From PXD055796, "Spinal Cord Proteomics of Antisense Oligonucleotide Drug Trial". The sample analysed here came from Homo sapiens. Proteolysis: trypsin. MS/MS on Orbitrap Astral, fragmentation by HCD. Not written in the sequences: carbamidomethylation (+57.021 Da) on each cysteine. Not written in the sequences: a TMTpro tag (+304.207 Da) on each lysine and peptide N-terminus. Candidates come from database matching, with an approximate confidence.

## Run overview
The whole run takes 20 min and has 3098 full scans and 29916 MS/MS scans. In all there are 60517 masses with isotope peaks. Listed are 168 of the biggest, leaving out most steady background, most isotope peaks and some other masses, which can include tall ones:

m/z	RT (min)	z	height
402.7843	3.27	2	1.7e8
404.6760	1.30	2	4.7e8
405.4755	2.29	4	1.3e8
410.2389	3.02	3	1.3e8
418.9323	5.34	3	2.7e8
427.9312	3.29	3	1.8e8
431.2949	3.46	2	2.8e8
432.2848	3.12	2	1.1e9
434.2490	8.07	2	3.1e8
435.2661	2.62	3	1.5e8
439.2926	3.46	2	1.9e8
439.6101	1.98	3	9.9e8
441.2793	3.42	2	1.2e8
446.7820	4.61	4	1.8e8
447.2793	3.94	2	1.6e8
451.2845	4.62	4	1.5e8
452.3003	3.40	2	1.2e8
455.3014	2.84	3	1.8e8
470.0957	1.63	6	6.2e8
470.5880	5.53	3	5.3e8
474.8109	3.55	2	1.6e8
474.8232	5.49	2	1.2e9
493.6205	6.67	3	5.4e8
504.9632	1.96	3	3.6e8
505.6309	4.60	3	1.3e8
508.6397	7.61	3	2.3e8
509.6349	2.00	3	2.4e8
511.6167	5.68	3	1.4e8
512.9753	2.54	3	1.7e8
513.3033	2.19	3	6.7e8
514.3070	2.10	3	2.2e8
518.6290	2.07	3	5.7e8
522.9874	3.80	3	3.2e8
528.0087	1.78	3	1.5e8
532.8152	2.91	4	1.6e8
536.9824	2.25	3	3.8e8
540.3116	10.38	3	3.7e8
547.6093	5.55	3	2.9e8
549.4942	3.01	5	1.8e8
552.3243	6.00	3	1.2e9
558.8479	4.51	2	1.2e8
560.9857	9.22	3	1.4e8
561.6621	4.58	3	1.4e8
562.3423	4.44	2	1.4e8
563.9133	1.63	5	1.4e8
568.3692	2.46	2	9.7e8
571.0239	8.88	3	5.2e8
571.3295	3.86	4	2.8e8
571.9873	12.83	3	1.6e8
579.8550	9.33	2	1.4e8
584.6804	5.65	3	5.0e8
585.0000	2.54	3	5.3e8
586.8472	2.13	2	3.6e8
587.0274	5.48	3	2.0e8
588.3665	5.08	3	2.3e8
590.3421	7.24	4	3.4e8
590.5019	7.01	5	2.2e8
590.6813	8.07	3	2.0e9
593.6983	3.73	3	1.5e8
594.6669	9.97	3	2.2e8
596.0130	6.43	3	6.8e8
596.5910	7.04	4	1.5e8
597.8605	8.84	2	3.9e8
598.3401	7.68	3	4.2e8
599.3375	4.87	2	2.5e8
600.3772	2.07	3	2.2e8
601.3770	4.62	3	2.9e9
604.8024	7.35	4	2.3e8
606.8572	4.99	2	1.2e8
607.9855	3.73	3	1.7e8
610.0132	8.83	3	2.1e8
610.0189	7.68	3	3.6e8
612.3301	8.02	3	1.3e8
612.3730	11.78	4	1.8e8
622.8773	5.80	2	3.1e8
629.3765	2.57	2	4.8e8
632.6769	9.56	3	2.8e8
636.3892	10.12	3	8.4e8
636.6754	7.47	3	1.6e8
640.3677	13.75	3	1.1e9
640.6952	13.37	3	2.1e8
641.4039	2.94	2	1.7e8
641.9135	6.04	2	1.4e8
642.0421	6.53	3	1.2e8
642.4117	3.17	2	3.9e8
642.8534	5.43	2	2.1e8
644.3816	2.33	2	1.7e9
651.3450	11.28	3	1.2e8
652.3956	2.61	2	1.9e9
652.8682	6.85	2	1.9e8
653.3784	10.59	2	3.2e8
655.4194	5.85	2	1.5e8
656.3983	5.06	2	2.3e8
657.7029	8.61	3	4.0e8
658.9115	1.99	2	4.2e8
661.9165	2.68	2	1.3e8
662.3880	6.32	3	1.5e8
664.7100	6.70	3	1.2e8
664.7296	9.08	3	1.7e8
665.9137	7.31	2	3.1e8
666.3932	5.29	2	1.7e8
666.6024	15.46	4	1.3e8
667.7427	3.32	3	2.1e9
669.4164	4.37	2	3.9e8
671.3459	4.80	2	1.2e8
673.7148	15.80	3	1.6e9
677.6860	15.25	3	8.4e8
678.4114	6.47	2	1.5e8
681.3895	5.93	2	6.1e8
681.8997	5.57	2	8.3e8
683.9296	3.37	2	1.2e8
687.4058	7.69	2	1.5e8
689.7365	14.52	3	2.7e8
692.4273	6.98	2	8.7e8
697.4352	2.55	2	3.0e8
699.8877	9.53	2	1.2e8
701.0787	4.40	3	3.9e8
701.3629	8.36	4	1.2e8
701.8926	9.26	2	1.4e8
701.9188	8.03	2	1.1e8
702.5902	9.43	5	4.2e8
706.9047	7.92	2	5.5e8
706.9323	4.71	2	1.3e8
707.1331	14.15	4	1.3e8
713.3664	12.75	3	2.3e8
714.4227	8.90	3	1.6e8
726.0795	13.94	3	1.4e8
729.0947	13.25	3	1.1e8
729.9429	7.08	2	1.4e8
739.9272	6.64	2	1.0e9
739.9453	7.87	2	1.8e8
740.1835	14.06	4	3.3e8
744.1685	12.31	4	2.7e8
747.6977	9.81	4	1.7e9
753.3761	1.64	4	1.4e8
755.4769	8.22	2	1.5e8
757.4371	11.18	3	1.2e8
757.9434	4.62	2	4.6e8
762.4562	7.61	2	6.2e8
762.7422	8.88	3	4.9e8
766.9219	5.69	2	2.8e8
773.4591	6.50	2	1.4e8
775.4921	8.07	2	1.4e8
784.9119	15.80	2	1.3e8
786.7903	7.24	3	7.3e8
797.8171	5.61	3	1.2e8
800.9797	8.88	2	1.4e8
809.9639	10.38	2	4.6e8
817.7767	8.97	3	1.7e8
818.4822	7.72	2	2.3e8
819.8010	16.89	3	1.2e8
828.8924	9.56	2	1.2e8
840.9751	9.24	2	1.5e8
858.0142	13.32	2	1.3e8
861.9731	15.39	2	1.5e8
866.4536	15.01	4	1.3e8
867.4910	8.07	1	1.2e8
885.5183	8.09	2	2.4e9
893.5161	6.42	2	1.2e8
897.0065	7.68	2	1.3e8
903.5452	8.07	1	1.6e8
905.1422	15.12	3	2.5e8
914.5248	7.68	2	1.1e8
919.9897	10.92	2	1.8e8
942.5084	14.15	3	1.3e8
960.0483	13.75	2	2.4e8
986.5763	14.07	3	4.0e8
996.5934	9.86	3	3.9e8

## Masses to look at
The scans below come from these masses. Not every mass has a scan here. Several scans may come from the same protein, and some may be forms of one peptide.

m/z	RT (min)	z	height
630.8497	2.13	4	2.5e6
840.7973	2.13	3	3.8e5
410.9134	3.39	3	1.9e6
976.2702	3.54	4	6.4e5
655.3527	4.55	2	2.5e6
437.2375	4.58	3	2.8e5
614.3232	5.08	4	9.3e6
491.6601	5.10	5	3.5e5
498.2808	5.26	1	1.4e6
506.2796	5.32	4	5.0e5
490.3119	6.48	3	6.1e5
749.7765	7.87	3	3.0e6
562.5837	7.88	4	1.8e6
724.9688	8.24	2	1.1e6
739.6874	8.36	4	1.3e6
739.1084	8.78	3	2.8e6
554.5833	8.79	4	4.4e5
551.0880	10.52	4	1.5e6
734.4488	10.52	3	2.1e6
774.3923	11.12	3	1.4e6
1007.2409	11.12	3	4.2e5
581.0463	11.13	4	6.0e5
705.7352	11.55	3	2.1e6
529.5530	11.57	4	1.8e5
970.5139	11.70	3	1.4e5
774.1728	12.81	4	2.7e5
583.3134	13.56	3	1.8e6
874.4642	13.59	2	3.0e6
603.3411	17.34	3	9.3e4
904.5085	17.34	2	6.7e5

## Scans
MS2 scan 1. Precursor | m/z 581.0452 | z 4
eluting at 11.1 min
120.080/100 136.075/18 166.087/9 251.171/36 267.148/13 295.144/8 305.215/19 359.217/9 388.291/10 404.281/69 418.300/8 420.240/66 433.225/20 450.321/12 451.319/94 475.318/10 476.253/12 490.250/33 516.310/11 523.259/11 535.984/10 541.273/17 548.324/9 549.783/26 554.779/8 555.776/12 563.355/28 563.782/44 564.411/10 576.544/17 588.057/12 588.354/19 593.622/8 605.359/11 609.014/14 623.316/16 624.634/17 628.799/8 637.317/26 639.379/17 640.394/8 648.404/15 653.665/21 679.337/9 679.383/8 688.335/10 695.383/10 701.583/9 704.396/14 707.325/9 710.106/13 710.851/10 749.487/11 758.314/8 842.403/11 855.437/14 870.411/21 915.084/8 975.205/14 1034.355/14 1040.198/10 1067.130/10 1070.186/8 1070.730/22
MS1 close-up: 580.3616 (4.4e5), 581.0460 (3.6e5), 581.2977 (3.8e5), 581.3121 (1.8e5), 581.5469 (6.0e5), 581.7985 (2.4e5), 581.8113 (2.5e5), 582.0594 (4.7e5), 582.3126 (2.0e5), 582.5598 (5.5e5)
Assignments: 451.32 is y1 | 639.38 is y3 | 420.24 is b1 | 433.23 is b5++ | 490.25 is b6++ | 563.78 is b7++ | 637.32 is b8++ | 710.85 is b9++ | 870.41 is b12++ | 554.78 is b7-H2O++ | 628.80 is b8-NH3++ | 576.54 is precursor-H2O++++ | 707.33 is internal PPHNNF | 120.08 is imm. F | 305.22 is tag ion
Sequence: DPPHNNFFFFDGMK
Reliability: 99%
Close rivals: none in contention
Source protein: SUMO-activating enzyme subunit 1 (SAE1, Q9UBE0)

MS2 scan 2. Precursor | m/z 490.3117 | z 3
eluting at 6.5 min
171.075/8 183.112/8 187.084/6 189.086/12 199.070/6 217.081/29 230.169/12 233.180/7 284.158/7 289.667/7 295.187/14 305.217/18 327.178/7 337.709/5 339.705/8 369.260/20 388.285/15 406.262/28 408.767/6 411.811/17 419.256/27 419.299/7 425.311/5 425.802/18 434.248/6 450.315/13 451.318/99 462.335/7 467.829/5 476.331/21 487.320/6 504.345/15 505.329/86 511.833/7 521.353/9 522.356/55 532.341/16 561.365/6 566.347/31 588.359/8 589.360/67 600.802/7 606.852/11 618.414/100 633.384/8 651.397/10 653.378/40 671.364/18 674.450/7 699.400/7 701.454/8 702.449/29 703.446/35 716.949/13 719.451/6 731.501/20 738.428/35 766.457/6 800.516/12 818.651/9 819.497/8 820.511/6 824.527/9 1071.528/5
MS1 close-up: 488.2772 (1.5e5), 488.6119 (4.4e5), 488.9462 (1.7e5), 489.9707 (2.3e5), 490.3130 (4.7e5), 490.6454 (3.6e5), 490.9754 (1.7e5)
Assignments: 451.32 is y1 | 522.36 is y2 | 651.40 is y3 | 738.43 is y4 | 532.34 is y7++ | 406.26 is b1 | 505.33 is b2 | 618.41 is b3 | 731.50 is b4 | 504.35 is y2-H2O | 633.38 is y3-H2O | 487.32 is b2-H2O | 800.52 is b5-H2O | 189.09 is internal SE-CO | 199.07 is internal SE-H2O | 217.08 is internal SE
Sequence: TVLLSEAK
Reliability: 99%
Close rivals: none in contention
Source protein: Janus kinase and microtubule-interacting protein 3 (JAKMIP3, Q5VZ66)

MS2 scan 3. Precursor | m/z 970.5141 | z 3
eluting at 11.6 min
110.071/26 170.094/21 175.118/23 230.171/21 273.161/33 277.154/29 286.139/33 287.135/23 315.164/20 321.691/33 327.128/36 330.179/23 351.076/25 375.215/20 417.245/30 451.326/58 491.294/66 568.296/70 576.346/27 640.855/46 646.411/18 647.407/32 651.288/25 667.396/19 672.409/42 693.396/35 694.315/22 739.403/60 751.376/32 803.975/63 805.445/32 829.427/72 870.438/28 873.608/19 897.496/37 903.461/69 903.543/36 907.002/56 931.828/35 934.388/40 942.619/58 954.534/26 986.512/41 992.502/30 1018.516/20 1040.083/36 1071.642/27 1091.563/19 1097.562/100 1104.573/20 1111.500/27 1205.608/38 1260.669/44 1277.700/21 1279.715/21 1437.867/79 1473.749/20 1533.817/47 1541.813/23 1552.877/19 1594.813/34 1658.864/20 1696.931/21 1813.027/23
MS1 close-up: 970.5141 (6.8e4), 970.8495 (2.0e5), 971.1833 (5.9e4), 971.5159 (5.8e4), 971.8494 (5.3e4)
Assignments: 175.12 is y1 | 417.25 is y3 | 693.40 is y5 | 1437.87 is y9 | 1552.88 is y10 | 907.00 is y12++ | 1097.56 is b7 | 287.14 is y2-NH3
Sequence: SFSWGIDPYDKPNTIYIER
Reliability: 90%
Close rivals: none in contention
Source protein: Sortilin-related receptor (SORL1, Q92673)

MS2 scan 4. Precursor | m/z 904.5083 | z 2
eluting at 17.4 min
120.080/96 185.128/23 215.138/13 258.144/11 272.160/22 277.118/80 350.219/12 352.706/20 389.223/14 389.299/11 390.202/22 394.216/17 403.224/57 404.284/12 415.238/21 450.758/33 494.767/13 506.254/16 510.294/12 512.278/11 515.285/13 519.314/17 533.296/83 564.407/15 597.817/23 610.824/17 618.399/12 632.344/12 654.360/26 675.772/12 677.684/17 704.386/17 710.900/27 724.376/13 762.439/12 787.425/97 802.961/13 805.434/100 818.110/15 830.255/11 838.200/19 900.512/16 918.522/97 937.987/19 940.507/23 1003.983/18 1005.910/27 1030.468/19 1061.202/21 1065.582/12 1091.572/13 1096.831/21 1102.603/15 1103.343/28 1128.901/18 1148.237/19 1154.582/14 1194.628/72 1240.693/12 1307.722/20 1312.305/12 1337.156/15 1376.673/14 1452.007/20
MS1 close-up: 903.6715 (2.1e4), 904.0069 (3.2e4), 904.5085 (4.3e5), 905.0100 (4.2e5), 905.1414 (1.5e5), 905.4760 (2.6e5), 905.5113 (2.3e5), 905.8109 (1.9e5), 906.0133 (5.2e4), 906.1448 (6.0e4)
Assignments: 404.28 is b1 | 519.31 is b2 | 704.39 is b4 | 805.43 is b5 | 918.52 is b6 | 1065.58 is b7 | 1194.63 is b8 | 1307.72 is b9 | 787.43 is b5-H2O | 900.51 is b6-H2O | 272.16 is internal GTL | 390.20 is internal LFE | 120.08 is imm. F
Sequence: VDQGTLFELILAAN
Reliability: 99%
Close rivals: none in contention
Source protein: S-phase kinase-associated protein 1 (SKP1, P63208)

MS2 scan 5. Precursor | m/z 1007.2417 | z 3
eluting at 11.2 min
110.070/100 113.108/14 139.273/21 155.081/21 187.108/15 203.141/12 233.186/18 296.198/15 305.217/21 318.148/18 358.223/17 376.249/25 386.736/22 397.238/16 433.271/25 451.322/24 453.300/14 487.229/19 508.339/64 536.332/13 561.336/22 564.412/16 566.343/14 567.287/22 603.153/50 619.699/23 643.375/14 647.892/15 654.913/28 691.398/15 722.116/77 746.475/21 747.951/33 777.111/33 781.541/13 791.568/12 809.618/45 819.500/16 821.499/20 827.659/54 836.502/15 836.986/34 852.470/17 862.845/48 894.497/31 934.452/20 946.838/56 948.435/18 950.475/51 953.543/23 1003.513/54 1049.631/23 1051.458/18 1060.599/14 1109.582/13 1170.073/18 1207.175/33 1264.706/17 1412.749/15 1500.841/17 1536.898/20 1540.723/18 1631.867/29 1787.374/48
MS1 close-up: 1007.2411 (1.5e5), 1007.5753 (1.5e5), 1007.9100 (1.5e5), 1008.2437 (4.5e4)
Assignments: 451.32 is y1 | 508.34 is y2 | 821.50 is y5 | 376.25 is b1 | 691.40 is b4 | 836.99 is b10++ | 894.50 is b11++ | 1207.18 is b17++ | 1264.71 is y18-NH3++ | 1109.58 is b8-H2O
Sequence: AVSEYVSSIKDPSNLDVVGK
Reliability: 90%
Close rivals: none in contention
Source protein: Constitutive coactivator of PPAR-gamma-like protein 2 (FAM120C, Q9NX05)

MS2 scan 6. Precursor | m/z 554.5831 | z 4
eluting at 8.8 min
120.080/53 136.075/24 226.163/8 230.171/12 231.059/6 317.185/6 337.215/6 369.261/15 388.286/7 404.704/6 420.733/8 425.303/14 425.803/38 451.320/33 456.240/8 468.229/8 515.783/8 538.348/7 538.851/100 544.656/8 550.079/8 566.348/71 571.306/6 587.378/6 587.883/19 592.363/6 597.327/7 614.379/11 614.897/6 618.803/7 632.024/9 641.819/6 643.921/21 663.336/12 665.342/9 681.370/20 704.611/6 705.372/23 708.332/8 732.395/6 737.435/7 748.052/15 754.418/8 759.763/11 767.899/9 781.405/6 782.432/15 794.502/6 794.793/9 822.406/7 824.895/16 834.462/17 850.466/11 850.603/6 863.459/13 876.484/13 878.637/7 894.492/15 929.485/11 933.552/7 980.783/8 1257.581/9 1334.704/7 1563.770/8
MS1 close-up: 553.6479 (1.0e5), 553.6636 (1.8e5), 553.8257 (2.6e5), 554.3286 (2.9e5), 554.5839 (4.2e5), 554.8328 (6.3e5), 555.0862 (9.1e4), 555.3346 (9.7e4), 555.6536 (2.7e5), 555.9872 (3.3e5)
Assignments: 451.32 is y1 | 226.16 is y1++ | 566.35 is y2 | 681.37 is y3 | 782.43 is y4 | 929.49 is y5 | 369.26 is b1++ | 850.60 is b2 | 425.80 is b2++ | 538.85 is b4++ | 587.38 is b5++ | 643.92 is b6++ | 456.24 is y5-H2O++ | 550.08 is precursor-H2O++++ | 231.06 is internal DD | 120.08 is imm. F
Sequence: KLPEPLFTDDK
Reliability: 99%
Close rivals: none in contention
Source protein: Rho GTPase-activating protein 23 (ARHGAP23, Q9P227)

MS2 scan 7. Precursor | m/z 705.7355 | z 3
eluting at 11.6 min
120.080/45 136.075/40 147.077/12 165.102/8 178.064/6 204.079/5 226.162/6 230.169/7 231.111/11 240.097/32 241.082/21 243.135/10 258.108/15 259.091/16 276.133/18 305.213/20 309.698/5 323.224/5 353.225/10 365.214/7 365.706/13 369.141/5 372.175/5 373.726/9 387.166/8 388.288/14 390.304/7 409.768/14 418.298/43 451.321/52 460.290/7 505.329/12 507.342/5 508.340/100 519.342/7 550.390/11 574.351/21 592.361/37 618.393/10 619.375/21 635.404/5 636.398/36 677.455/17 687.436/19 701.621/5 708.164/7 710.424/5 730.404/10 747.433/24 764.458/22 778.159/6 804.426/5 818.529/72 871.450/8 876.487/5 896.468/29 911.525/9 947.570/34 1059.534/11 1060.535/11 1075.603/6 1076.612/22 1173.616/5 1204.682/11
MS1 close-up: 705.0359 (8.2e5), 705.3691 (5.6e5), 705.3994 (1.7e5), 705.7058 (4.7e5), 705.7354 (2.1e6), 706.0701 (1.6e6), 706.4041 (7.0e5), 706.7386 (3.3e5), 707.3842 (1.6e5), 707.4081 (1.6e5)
Assignments: 451.32 is y1 | 226.16 is y1++ | 508.34 is y2 | 636.40 is y3 | 764.46 is y4 | 911.53 is y5 | 418.30 is b1 | 505.33 is b2 | 592.36 is b3 | 818.53 is b5 | 947.57 is b6 | 1076.61 is b7 | 1204.68 is b8 | 619.38 is y3-NH3 | 747.43 is y4-NH3 | 574.35 is b3-H2O | 687.44 is b4-H2O | 390.30 is a1 | 240.10 is internal EQ-H2O | 241.08 is internal EE-H2O | 243.14 is internal LE | 258.11 is internal EQ | 259.09 is internal EE | 276.13 is internal QF | 372.18 is internal LEE | 120.08 is imm. F | 305.21 is tag ion
Sequence: ISSLLEEQFQQGK
Reliability: 99%
Close rivals: none in contention
Source protein: Small ribosomal subunit protein eS8 (RPS8, P62241)

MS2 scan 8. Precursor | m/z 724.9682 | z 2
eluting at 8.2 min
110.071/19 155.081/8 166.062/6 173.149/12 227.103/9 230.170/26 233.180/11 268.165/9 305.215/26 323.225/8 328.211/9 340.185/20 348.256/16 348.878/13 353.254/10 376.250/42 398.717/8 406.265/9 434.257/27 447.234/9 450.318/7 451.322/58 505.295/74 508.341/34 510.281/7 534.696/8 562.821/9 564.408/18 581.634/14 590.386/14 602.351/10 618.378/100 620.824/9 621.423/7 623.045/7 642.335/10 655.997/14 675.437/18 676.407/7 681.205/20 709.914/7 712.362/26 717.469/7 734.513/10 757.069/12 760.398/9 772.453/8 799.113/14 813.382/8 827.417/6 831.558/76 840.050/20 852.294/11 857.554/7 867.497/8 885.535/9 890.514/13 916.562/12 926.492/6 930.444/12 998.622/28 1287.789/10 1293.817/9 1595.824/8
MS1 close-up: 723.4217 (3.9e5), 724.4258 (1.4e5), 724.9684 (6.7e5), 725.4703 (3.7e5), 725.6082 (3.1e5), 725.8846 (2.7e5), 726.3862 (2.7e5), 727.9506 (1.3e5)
Assignments: 451.32 is y1 | 564.41 is y2 | 734.51 is y4 | 831.56 is y5 | 508.34 is y7++ | 434.26 is b1 | 505.30 is b2 | 618.38 is b3 | 772.45 is b5 | 885.54 is b6 | 998.62 is b7 | 406.27 is a1 | 590.39 is a3 | 155.08 is internal PG | 268.17 is internal LPG | 305.22 is tag ion
Sequence: EALPGIIK
Reliability: 99%
Close rivals: none in contention
Source protein: Polypeptide N-acetylgalactosaminyltransferase 16 (GALNT16, Q8N428)

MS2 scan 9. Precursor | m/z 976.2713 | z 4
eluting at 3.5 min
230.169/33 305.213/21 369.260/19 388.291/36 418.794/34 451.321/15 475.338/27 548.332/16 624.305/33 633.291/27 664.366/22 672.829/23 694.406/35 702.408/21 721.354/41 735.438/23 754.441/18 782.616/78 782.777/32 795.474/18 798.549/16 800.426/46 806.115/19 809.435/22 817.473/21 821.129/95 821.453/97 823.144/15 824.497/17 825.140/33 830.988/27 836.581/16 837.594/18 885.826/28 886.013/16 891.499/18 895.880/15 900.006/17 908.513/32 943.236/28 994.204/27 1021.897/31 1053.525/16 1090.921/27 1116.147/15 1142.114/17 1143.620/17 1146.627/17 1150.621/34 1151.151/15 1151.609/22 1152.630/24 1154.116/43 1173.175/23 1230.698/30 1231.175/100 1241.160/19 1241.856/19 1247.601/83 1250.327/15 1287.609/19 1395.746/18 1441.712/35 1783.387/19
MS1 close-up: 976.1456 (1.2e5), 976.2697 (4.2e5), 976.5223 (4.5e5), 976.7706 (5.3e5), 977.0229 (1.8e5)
Assignments: 451.32 is y1 | 694.41 is y3 | 809.44 is y4 | 1247.60 is y8 | 624.31 is y8++ | 672.83 is y9++ | 1441.71 is y10 | 721.35 is y10++ | 369.26 is b1++ | 836.58 is b2 | 418.79 is b2++ | 475.34 is b3++ | 900.01 is b9++ | 1116.15 is b10++ | 782.78 is b11+++ | 1231.18 is b12++ | 821.13 is b12+++ | 885.83 is b14+++ | 548.33 is y2-NH3 | 754.44 is b7-NH3++ | 891.50 is b9-NH3++ | 305.21 is tag ion
Sequence: KVIQWCTHHKDDPPPPEDDENK
Reliability: 99%
Close rivals: none in contention
Source protein: S-phase kinase-associated protein 1 (SKP1, P63208)

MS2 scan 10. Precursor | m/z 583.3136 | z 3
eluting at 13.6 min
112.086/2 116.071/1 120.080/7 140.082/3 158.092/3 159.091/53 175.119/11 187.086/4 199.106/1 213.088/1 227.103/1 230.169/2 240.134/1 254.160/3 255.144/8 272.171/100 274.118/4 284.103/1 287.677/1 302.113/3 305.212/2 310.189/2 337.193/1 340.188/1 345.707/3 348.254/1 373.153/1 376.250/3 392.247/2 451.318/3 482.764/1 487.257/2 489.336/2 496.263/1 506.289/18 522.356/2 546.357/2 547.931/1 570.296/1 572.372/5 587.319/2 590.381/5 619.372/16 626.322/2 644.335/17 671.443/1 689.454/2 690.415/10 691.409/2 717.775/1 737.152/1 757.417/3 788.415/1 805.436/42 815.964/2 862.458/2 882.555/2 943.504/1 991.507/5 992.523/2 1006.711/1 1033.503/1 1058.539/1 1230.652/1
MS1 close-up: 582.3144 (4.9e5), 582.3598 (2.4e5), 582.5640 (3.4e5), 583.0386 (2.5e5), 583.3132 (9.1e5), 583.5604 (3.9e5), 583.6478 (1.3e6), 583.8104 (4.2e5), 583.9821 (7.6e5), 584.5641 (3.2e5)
Assignments: 175.12 is y1 | 272.17 is y2 | 587.32 is y5 | 644.34 is y6 | 757.42 is y7 | 943.50 is y8 | 1058.54 is y9 | 392.25 is b1 | 506.29 is b2 | 619.37 is b3 | 690.42 is b4 | 805.44 is b5 | 991.51 is b6 | 158.09 is y1-NH3 | 254.16 is y2-H2O | 255.14 is y2-NH3 | 570.30 is y5-NH3 | 626.32 is y6-H2O | 788.42 is b5-NH3 | 1230.65 is b9-H2O | 213.09 is internal DP | 274.12 is internal DW-CO | 302.11 is internal DW | 373.15 is internal ADW | 112.09 is imm. R-NH3 | 159.09 is imm. W | 305.21 is tag ion
Sequence: SNLADWLGSLDPR
Reliability: 99%
Close rivals: none in contention
Source protein: NAD(+) hydrolase SARM1 (SARM1, Q6SZW1)

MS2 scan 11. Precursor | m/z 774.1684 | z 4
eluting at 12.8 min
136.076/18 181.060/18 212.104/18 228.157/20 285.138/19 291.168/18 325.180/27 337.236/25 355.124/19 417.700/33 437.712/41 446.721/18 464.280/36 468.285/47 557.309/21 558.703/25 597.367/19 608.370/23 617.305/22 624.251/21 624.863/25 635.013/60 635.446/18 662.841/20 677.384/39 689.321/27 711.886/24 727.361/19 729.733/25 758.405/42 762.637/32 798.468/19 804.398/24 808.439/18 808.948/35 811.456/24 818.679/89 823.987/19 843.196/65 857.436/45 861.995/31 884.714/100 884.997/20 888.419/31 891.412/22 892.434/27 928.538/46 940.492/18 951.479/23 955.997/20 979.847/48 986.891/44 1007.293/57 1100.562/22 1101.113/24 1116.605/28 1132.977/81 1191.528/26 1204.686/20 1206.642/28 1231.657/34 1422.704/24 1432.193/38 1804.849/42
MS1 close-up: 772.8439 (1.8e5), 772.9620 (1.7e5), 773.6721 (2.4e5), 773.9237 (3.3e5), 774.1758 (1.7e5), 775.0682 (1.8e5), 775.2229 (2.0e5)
Assignments: no assignments
Sequence: no peptide assigned

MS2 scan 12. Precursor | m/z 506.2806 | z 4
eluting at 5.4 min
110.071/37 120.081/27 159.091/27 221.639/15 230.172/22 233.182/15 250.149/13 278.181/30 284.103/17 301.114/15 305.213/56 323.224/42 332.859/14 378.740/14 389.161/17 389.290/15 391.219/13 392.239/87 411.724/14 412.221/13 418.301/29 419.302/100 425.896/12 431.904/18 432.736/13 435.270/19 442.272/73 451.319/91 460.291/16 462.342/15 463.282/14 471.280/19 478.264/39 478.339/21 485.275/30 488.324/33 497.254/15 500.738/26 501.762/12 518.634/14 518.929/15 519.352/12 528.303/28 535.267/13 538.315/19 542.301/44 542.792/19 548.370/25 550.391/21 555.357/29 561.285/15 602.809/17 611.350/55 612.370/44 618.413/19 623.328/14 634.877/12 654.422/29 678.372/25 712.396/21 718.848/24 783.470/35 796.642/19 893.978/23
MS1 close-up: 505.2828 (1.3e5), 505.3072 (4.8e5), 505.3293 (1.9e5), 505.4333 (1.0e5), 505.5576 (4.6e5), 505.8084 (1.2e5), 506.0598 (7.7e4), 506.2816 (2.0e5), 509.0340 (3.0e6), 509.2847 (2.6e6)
Assignments: 451.32 is y1 | 611.35 is y2 | 712.40 is y3 | 442.27 is b1 | 221.64 is b1++ | 555.36 is b2 | 278.18 is b2++ | 654.42 is b3 | 783.47 is b4 | 392.24 is b4++ | 485.28 is b5++ | 542.30 is b6++ | 411.72 is y4-H2O++ | 412.22 is y4-NH3++ | 110.07 is imm. H | 159.09 is imm. W | 305.21 is tag ion
Sequence: HIVEWNVQTCK
Reliability: 99%
Close rivals: none in contention
Source protein: WD repeat-containing protein 43 (WDR43, Q15061)

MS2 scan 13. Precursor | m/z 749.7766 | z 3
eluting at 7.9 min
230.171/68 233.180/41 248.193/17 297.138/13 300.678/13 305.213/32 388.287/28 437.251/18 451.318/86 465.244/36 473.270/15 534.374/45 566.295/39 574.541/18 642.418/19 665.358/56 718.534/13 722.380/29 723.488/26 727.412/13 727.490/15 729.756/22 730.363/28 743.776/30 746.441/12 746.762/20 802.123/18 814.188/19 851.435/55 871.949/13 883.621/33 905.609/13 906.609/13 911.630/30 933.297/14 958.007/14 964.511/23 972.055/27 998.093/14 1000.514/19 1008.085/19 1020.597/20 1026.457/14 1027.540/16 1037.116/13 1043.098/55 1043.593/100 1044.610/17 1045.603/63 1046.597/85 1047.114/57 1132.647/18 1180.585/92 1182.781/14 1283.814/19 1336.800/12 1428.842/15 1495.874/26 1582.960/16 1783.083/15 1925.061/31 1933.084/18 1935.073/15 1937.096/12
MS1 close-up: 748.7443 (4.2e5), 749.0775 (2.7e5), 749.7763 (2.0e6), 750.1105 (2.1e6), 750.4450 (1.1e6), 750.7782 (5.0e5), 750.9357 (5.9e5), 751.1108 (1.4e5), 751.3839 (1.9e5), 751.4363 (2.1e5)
Assignments: 451.32 is y1 | 883.62 is y2 | 534.37 is y4++ | 1182.78 is y5 | 1283.81 is y6 | 642.42 is y6++ | 1582.96 is y9 | 1783.08 is y11 | 465.24 is b1 | 566.30 is b2 | 665.36 is b3 | 722.38 is b4 | 851.44 is b5 | 964.51 is b6 | 1180.59 is b8 | 437.25 is a1 | 743.78 is precursor-H2O+++ | 305.21 is tag ion
Sequence: CTVGEITDALKK
Reliability: 99%
Close rivals: none in contention
Source protein: Methylmalonyl-CoA mutase, mitochondrial (MMUT, P22033)

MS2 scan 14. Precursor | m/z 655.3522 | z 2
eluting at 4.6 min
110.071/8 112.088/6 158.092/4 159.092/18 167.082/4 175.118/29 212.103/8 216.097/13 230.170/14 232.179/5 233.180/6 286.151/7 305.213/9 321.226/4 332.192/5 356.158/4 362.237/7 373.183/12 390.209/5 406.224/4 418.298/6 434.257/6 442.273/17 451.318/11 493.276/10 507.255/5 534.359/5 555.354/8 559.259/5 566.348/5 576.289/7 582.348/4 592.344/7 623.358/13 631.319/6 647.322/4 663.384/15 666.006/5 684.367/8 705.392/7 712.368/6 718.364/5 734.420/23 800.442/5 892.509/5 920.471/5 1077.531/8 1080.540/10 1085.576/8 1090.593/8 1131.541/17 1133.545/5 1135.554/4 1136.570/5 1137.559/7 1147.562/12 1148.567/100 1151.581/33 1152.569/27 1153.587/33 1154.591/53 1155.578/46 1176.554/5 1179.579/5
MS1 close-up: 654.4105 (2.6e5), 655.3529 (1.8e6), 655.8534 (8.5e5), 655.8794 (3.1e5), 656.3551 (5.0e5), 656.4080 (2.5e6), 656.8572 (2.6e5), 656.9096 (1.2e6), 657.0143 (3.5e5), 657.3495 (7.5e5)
Assignments: 175.12 is y1 | 390.21 is y3 | 576.29 is y4 | 647.32 is y5 | 718.36 is y6 | 362.24 is b1 | 493.28 is b2 | 592.34 is b3 | 663.38 is b4 | 734.42 is b5 | 158.09 is y1-NH3 | 286.15 is y2-NH3 | 373.18 is y3-NH3 | 559.26 is y4-NH3 | 112.09 is imm. R-NH3 | 159.09 is imm. W | 305.21 is tag ion
Sequence: GMVAAWSQR
Reliability: 99%
Close rivals: none in contention
Source protein: Ribosyldihydronicotinamide dehydrogenase [quinone] (NQO2, P16083)

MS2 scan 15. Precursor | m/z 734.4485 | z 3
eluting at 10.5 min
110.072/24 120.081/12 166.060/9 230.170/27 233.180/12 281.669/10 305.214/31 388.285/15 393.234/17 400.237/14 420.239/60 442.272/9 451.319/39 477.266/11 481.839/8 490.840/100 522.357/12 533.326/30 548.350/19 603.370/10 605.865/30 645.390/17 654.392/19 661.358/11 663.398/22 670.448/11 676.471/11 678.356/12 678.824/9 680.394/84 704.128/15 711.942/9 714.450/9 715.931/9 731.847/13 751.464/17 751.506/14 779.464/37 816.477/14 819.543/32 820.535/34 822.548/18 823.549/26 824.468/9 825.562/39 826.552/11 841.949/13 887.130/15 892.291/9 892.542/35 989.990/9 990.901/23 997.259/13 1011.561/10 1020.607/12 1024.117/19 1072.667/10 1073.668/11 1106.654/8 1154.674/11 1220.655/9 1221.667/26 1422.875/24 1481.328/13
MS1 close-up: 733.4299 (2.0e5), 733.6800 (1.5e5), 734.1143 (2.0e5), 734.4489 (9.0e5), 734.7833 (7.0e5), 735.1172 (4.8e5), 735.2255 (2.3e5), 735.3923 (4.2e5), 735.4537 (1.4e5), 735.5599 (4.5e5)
Assignments: 451.32 is y1 | 490.84 is y3++ | 548.35 is y4++ | 605.87 is y5++ | 1422.88 is y7 | 711.94 is y7++ | 420.24 is b1 | 533.33 is b2 | 680.39 is b3 | 779.46 is b4 | 892.54 is b5 | 1221.67 is b8 | 751.46 is a4 | 645.39 is internal DPK | 120.08 is imm. F | 305.21 is tag ion
Sequence: DLFVIVDDPKK
Reliability: 99%
Close rivals: none in contention
Source protein: Sorting nexin-30 (SNX30, Q5VWJ9)

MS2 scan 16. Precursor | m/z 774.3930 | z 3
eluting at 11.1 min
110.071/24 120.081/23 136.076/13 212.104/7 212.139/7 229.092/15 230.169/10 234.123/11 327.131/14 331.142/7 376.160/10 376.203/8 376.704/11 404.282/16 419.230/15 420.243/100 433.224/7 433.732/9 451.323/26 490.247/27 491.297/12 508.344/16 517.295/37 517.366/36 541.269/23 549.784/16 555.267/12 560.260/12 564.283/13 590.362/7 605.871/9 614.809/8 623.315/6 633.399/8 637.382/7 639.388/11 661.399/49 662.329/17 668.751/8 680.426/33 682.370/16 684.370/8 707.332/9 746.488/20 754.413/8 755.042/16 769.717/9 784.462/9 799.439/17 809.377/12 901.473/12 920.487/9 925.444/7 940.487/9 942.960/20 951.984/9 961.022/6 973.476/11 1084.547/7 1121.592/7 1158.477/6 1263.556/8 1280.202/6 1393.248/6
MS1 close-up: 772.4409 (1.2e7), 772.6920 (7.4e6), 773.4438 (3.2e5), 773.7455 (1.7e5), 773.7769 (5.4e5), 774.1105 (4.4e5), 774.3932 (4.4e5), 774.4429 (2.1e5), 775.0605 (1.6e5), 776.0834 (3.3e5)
The same neutral mass as scan 1, at another charge and at about the same time. Shared peaks include scan 1's b1, b5++, b6++, y1 and y3.
Assignments: 451.32 is y1 | 639.39 is y3 | 754.41 is y4 | 901.47 is y5 | 420.24 is b1 | 517.30 is b2 | 376.20 is b4++ | 433.22 is b5++ | 490.25 is b6++ | 942.96 is y13-NH3++ | 555.27 is b7-NH3++ | 376.16 is internal NNF | 560.26 is internal PPHNN | 707.33 is internal PPHNNF | 110.07 is imm. H | 120.08 is imm. F
Sequence: DPPHNNFFFFDGMK
Reliability: 98%
Close rivals: none in contention
Source protein: SUMO-activating enzyme subunit 1 (SAE1, Q9UBE0)

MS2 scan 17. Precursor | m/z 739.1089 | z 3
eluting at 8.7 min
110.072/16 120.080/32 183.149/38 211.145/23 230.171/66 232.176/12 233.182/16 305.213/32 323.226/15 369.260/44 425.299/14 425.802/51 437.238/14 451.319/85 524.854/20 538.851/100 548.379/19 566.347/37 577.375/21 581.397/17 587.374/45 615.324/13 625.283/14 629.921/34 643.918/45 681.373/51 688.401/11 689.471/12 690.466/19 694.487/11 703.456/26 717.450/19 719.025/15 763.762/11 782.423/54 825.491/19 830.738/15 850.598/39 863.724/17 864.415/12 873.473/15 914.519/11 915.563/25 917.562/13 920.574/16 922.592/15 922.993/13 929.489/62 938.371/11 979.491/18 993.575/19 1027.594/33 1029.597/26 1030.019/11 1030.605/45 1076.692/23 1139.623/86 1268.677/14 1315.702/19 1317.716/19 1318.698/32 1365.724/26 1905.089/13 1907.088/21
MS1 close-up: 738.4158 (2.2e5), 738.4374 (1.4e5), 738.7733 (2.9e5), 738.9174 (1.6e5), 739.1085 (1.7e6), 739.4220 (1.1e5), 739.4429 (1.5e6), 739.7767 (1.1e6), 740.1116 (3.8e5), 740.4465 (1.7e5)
Same neutral mass as scan 6, in a different charge state and at about the same time. The peaks in common include that scan's b4++, b5++, b6++, y1, y2, y3, y4 and y5.
Assignments: 451.32 is y1 | 566.35 is y2 | 681.37 is y3 | 782.42 is y4 | 929.49 is y5 | 1139.62 is y7 | 1268.68 is y8 | 1365.72 is y9 | 369.26 is b1++ | 850.60 is b2 | 425.80 is b2++ | 1076.69 is b4 | 538.85 is b4++ | 587.37 is b5++ | 643.92 is b6++ | 717.45 is b7++ | 825.49 is b9++ | 183.15 is internal LP-CO | 211.15 is internal LP | 437.24 is internal LPEP | 120.08 is imm. F | 305.21 is tag ion
Sequence: KLPEPLFTDDK
Reliability: 99%
Close rivals: none in contention
Source protein: Rho GTPase-activating protein 23 (ARHGAP23, Q9P227)

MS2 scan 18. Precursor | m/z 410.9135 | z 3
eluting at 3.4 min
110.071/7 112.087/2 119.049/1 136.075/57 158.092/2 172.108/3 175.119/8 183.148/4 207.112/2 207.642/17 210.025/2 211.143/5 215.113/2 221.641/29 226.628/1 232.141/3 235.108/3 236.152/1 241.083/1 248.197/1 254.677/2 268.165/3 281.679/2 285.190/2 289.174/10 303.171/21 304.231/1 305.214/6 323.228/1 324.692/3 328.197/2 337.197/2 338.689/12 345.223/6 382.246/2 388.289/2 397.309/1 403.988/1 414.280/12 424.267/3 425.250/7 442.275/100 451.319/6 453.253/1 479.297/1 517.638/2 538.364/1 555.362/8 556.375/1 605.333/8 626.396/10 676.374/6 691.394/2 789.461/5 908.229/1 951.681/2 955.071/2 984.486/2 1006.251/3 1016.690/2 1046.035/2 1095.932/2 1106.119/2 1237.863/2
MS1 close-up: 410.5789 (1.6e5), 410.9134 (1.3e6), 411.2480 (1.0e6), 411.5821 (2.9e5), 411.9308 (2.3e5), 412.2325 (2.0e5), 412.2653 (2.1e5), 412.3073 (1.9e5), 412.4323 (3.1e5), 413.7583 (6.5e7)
Assignments: 175.12 is y1 | 232.14 is y2 | 345.22 is y3 | 555.36 is y5 | 626.40 is y6 | 442.28 is b1 | 221.64 is b1++ | 605.33 is b2 | 303.17 is b2++ | 676.37 is b3 | 338.69 is b3++ | 789.46 is b4 | 158.09 is y1-NH3 | 215.11 is y2-NH3 | 328.20 is y3-NH3 | 424.27 is y4-H2O | 425.25 is y4-NH3 | 414.28 is a1 | 183.15 is internal LP-CO | 207.11 is internal YA-CO | 211.14 is internal LP | 235.11 is internal YA | 268.17 is internal PLG | 110.07 is imm. H | 112.09 is imm. R-NH3 | 136.08 is imm. Y | 305.21 is tag ion
Sequence: HYALPLGR
Reliability: 99%
Close rivals: none in contention
Source protein: Small ribosomal subunit protein eS8 (RPS8, P62241)

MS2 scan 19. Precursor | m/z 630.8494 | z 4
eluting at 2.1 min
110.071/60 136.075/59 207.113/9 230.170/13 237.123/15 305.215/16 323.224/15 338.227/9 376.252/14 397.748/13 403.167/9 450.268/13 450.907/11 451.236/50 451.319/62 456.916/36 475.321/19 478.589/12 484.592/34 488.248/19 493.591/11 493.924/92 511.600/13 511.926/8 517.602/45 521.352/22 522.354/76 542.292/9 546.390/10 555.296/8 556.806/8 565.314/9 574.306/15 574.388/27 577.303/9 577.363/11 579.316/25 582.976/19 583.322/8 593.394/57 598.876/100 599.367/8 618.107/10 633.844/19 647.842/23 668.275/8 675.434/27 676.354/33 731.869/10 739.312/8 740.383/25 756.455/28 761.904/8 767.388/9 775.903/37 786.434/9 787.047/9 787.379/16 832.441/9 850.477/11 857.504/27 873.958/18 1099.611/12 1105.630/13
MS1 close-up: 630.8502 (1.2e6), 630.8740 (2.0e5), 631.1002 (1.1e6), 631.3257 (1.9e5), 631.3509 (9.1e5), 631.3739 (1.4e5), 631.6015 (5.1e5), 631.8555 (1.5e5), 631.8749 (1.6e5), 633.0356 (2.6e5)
Assignments: 451.32 is y1 | 522.35 is y2 | 593.39 is y3 | 756.46 is y4 | 857.50 is y5 | 376.25 is b1 | 475.32 is b2 | 574.39 is b3 | 675.43 is b4 | 450.27 is b6++ | 579.32 is b9++ | 647.84 is b10++ | 676.35 is b11++ | 451.24 is b11+++ | 740.38 is b12++ | 493.92 is b12+++ | 775.90 is b13++ | 517.60 is b13+++ | 832.44 is b14++ | 555.30 is b14+++ | 397.75 is b5-H2O++ | 731.87 is b12-NH3++ | 767.39 is b13-NH3++ | 873.96 is b15-H2O++ | 546.39 is a3 | 110.07 is imm. H | 136.08 is imm. Y | 305.22 is tag ion
Sequence: AVVTHSSGNHGQALTYAAK
Reliability: 99%
Close rivals: none in contention
Source protein: Serine racemase (SRR, Q9GZT4)

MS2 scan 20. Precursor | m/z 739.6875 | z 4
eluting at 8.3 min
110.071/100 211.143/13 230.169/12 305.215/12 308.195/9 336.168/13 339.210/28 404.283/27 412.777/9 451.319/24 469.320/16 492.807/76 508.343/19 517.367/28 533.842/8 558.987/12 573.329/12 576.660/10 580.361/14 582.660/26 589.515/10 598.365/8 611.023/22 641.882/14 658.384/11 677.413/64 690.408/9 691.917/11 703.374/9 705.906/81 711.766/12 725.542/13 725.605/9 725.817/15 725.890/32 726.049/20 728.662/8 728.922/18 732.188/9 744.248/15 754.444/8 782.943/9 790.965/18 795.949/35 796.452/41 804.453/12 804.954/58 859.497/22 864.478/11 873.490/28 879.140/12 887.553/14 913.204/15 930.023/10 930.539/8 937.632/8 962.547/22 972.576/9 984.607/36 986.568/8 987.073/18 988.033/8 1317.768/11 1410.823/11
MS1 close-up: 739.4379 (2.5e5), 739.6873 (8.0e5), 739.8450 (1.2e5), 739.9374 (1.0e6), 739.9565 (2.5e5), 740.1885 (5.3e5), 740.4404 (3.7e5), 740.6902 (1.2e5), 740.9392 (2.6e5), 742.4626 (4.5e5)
Assignments: 451.32 is y1 | 580.36 is y2 | 677.41 is y3 | 339.21 is y3++ | 887.55 is y5 | 984.61 is y6 | 492.81 is y6++ | 412.78 is b2++ | 937.63 is b3 | 469.32 is b3++ | 533.84 is b4++ | 598.37 is b5++ | 641.88 is b6++ | 1410.82 is b7 | 705.91 is b7++ | 754.44 is b8++ | 804.95 is b9++ | 873.49 is b10++ | 582.66 is b10+++ | 930.02 is b11++ | 986.57 is b12++ | 690.41 is b13+++ | 795.95 is b9-H2O++ | 796.45 is b9-NH3++ | 864.48 is b10-H2O++ | 211.14 is internal IP | 308.20 is internal IPP | 336.17 is internal PTH | 110.07 is imm. H | 305.22 is tag ion | 987.07 is b12++ isotope
Sequence: SKLEESQPTHLIPPLPEK
Reliability: 99%
Close rivals: none in contention
Source protein: Sorting nexin-30 (SNX30, Q5VWJ9)

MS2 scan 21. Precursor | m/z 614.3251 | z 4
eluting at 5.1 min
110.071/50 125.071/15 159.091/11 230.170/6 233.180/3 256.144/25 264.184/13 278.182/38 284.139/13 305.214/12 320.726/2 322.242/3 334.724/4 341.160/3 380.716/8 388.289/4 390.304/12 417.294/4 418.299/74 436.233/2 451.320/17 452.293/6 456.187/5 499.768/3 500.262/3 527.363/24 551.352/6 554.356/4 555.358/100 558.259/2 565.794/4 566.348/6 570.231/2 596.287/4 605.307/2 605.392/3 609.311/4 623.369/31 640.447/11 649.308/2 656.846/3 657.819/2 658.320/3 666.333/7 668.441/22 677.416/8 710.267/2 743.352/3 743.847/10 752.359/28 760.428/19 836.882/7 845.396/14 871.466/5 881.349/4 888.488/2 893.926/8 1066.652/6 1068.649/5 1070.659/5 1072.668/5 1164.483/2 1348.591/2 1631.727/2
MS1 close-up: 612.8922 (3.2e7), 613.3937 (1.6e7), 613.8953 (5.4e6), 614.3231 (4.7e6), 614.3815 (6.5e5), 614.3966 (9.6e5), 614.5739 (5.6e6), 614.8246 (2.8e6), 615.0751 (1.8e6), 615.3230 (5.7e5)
Assignments: 451.32 is y1 | 566.35 is y2 | 623.37 is y3 | 760.43 is y4 | 380.72 is y4++ | 888.49 is y5 | 565.79 is y7++ | 609.31 is y8++ | 666.33 is y9++ | 752.36 is y11++ | 845.40 is y12++ | 893.93 is y13++ | 596.29 is y13+++ | 418.30 is b1 | 555.36 is b2 | 278.18 is b2++ | 668.44 is b3 | 334.72 is b3++ | 871.47 is y5-NH3 | 436.23 is y5-NH3++ | 499.77 is y6-H2O++ | 500.26 is y6-NH3++ | 657.82 is y9-NH3++ | 743.35 is y11-H2O++ | 743.85 is y11-NH3++ | 836.88 is y12-NH3++ | 390.30 is a1 | 527.36 is a2 | 640.45 is a3 | 256.14 is internal PW-CO | 284.14 is internal PW | 341.16 is internal PWG | 456.19 is internal PWGD | 570.23 is internal PWGDN | 110.07 is imm. H | 159.09 is imm. W | 305.21 is tag ion | 658.32 is y9-NH3++ isotope
Sequence: LHIPWGDNSNQQHGDK
Reliability: 99%
Close rivals: none in contention
Source protein: Guanine nucleotide-binding protein subunit alpha-13 (GNA13, Q14344)

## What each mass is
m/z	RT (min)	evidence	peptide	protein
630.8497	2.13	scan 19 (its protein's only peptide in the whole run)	AVVTHSSGNHGQALTYAAK	SRR (rests on one peptide)
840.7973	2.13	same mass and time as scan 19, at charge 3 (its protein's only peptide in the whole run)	AVVTHSSGNHGQALTYAAK	SRR (rests on one peptide)
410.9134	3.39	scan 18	HYALPLGR	RPS8
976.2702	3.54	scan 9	KVIQWCTHHKDDPPPPEDDENK	SKP1
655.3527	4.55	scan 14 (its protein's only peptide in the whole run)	GMVAAWSQR	NQO2 (rests on one peptide)
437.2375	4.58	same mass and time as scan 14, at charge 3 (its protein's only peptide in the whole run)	GMVAAWSQR	NQO2 (rests on one peptide)
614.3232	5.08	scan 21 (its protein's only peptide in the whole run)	LHIPWGDNSNQQHGDK	GNA13 (rests on one peptide)
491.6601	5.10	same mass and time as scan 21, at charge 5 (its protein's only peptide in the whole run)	LHIPWGDNSNQQHGDK	GNA13 (rests on one peptide)
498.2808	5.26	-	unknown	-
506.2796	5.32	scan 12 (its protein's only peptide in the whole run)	HIVEWNVQTCK	WDR43 (rests on one peptide)
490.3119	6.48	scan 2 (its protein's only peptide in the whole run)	TVLLSEAK	JAKMIP3 (rests on one peptide)
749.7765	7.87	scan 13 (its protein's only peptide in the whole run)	CTVGEITDALKK	MMUT (rests on one peptide)
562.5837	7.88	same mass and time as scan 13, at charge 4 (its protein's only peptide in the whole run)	CTVGEITDALKK	MMUT (rests on one peptide)
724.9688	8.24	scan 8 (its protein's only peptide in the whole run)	EALPGIIK	GALNT16 (rests on one peptide)
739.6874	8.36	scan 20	SKLEESQPTHLIPPLPEK	SNX30
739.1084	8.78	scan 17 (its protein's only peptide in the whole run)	KLPEPLFTDDK	ARHGAP23 (rests on one peptide)
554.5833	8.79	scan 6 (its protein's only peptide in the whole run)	KLPEPLFTDDK	ARHGAP23 (rests on one peptide)
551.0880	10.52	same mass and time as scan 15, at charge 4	DLFVIVDDPKK	SNX30
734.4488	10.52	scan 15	DLFVIVDDPKK	SNX30
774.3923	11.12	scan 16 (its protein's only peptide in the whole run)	DPPHNNFFFFDGMK	SAE1 (rests on one peptide)
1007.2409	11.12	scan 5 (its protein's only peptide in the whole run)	AVSEYVSSIKDPSNLDVVGK	FAM120C (rests on one peptide)
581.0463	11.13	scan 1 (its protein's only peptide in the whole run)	DPPHNNFFFFDGMK	SAE1 (rests on one peptide)
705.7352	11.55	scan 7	ISSLLEEQFQQGK	RPS8
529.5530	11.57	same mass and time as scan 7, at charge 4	ISSLLEEQFQQGK	RPS8
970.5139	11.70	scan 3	SFSWGIDPYDKPNTIYIER	SORL1
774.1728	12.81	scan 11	unknown	-
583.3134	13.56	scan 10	SNLADWLGSLDPR	SARM1
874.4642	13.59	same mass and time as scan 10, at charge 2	SNLADWLGSLDPR	SARM1
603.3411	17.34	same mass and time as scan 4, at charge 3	VDQGTLFELILAAN	SKP1
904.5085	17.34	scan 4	VDQGTLFELILAAN	SKP1

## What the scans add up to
- Scans 4 and 9: 2 peptides of S-phase kinase-associated protein 1 (SKP1, P63208). These scans cover residues 57-78 and 95-108 of its 163 residues.
- Scans 7 and 18: 2 peptides of Small ribosomal subunit protein eS8 (RPS8, P62241). These scans cover residues 116-123 and 158-170 of its 208 residues.
- Scans 15 and 20: 2 peptides of Sorting nexin-30 (SNX30, Q5VWJ9). These scans cover residues 90-100 and 141-158 of its 437 residues.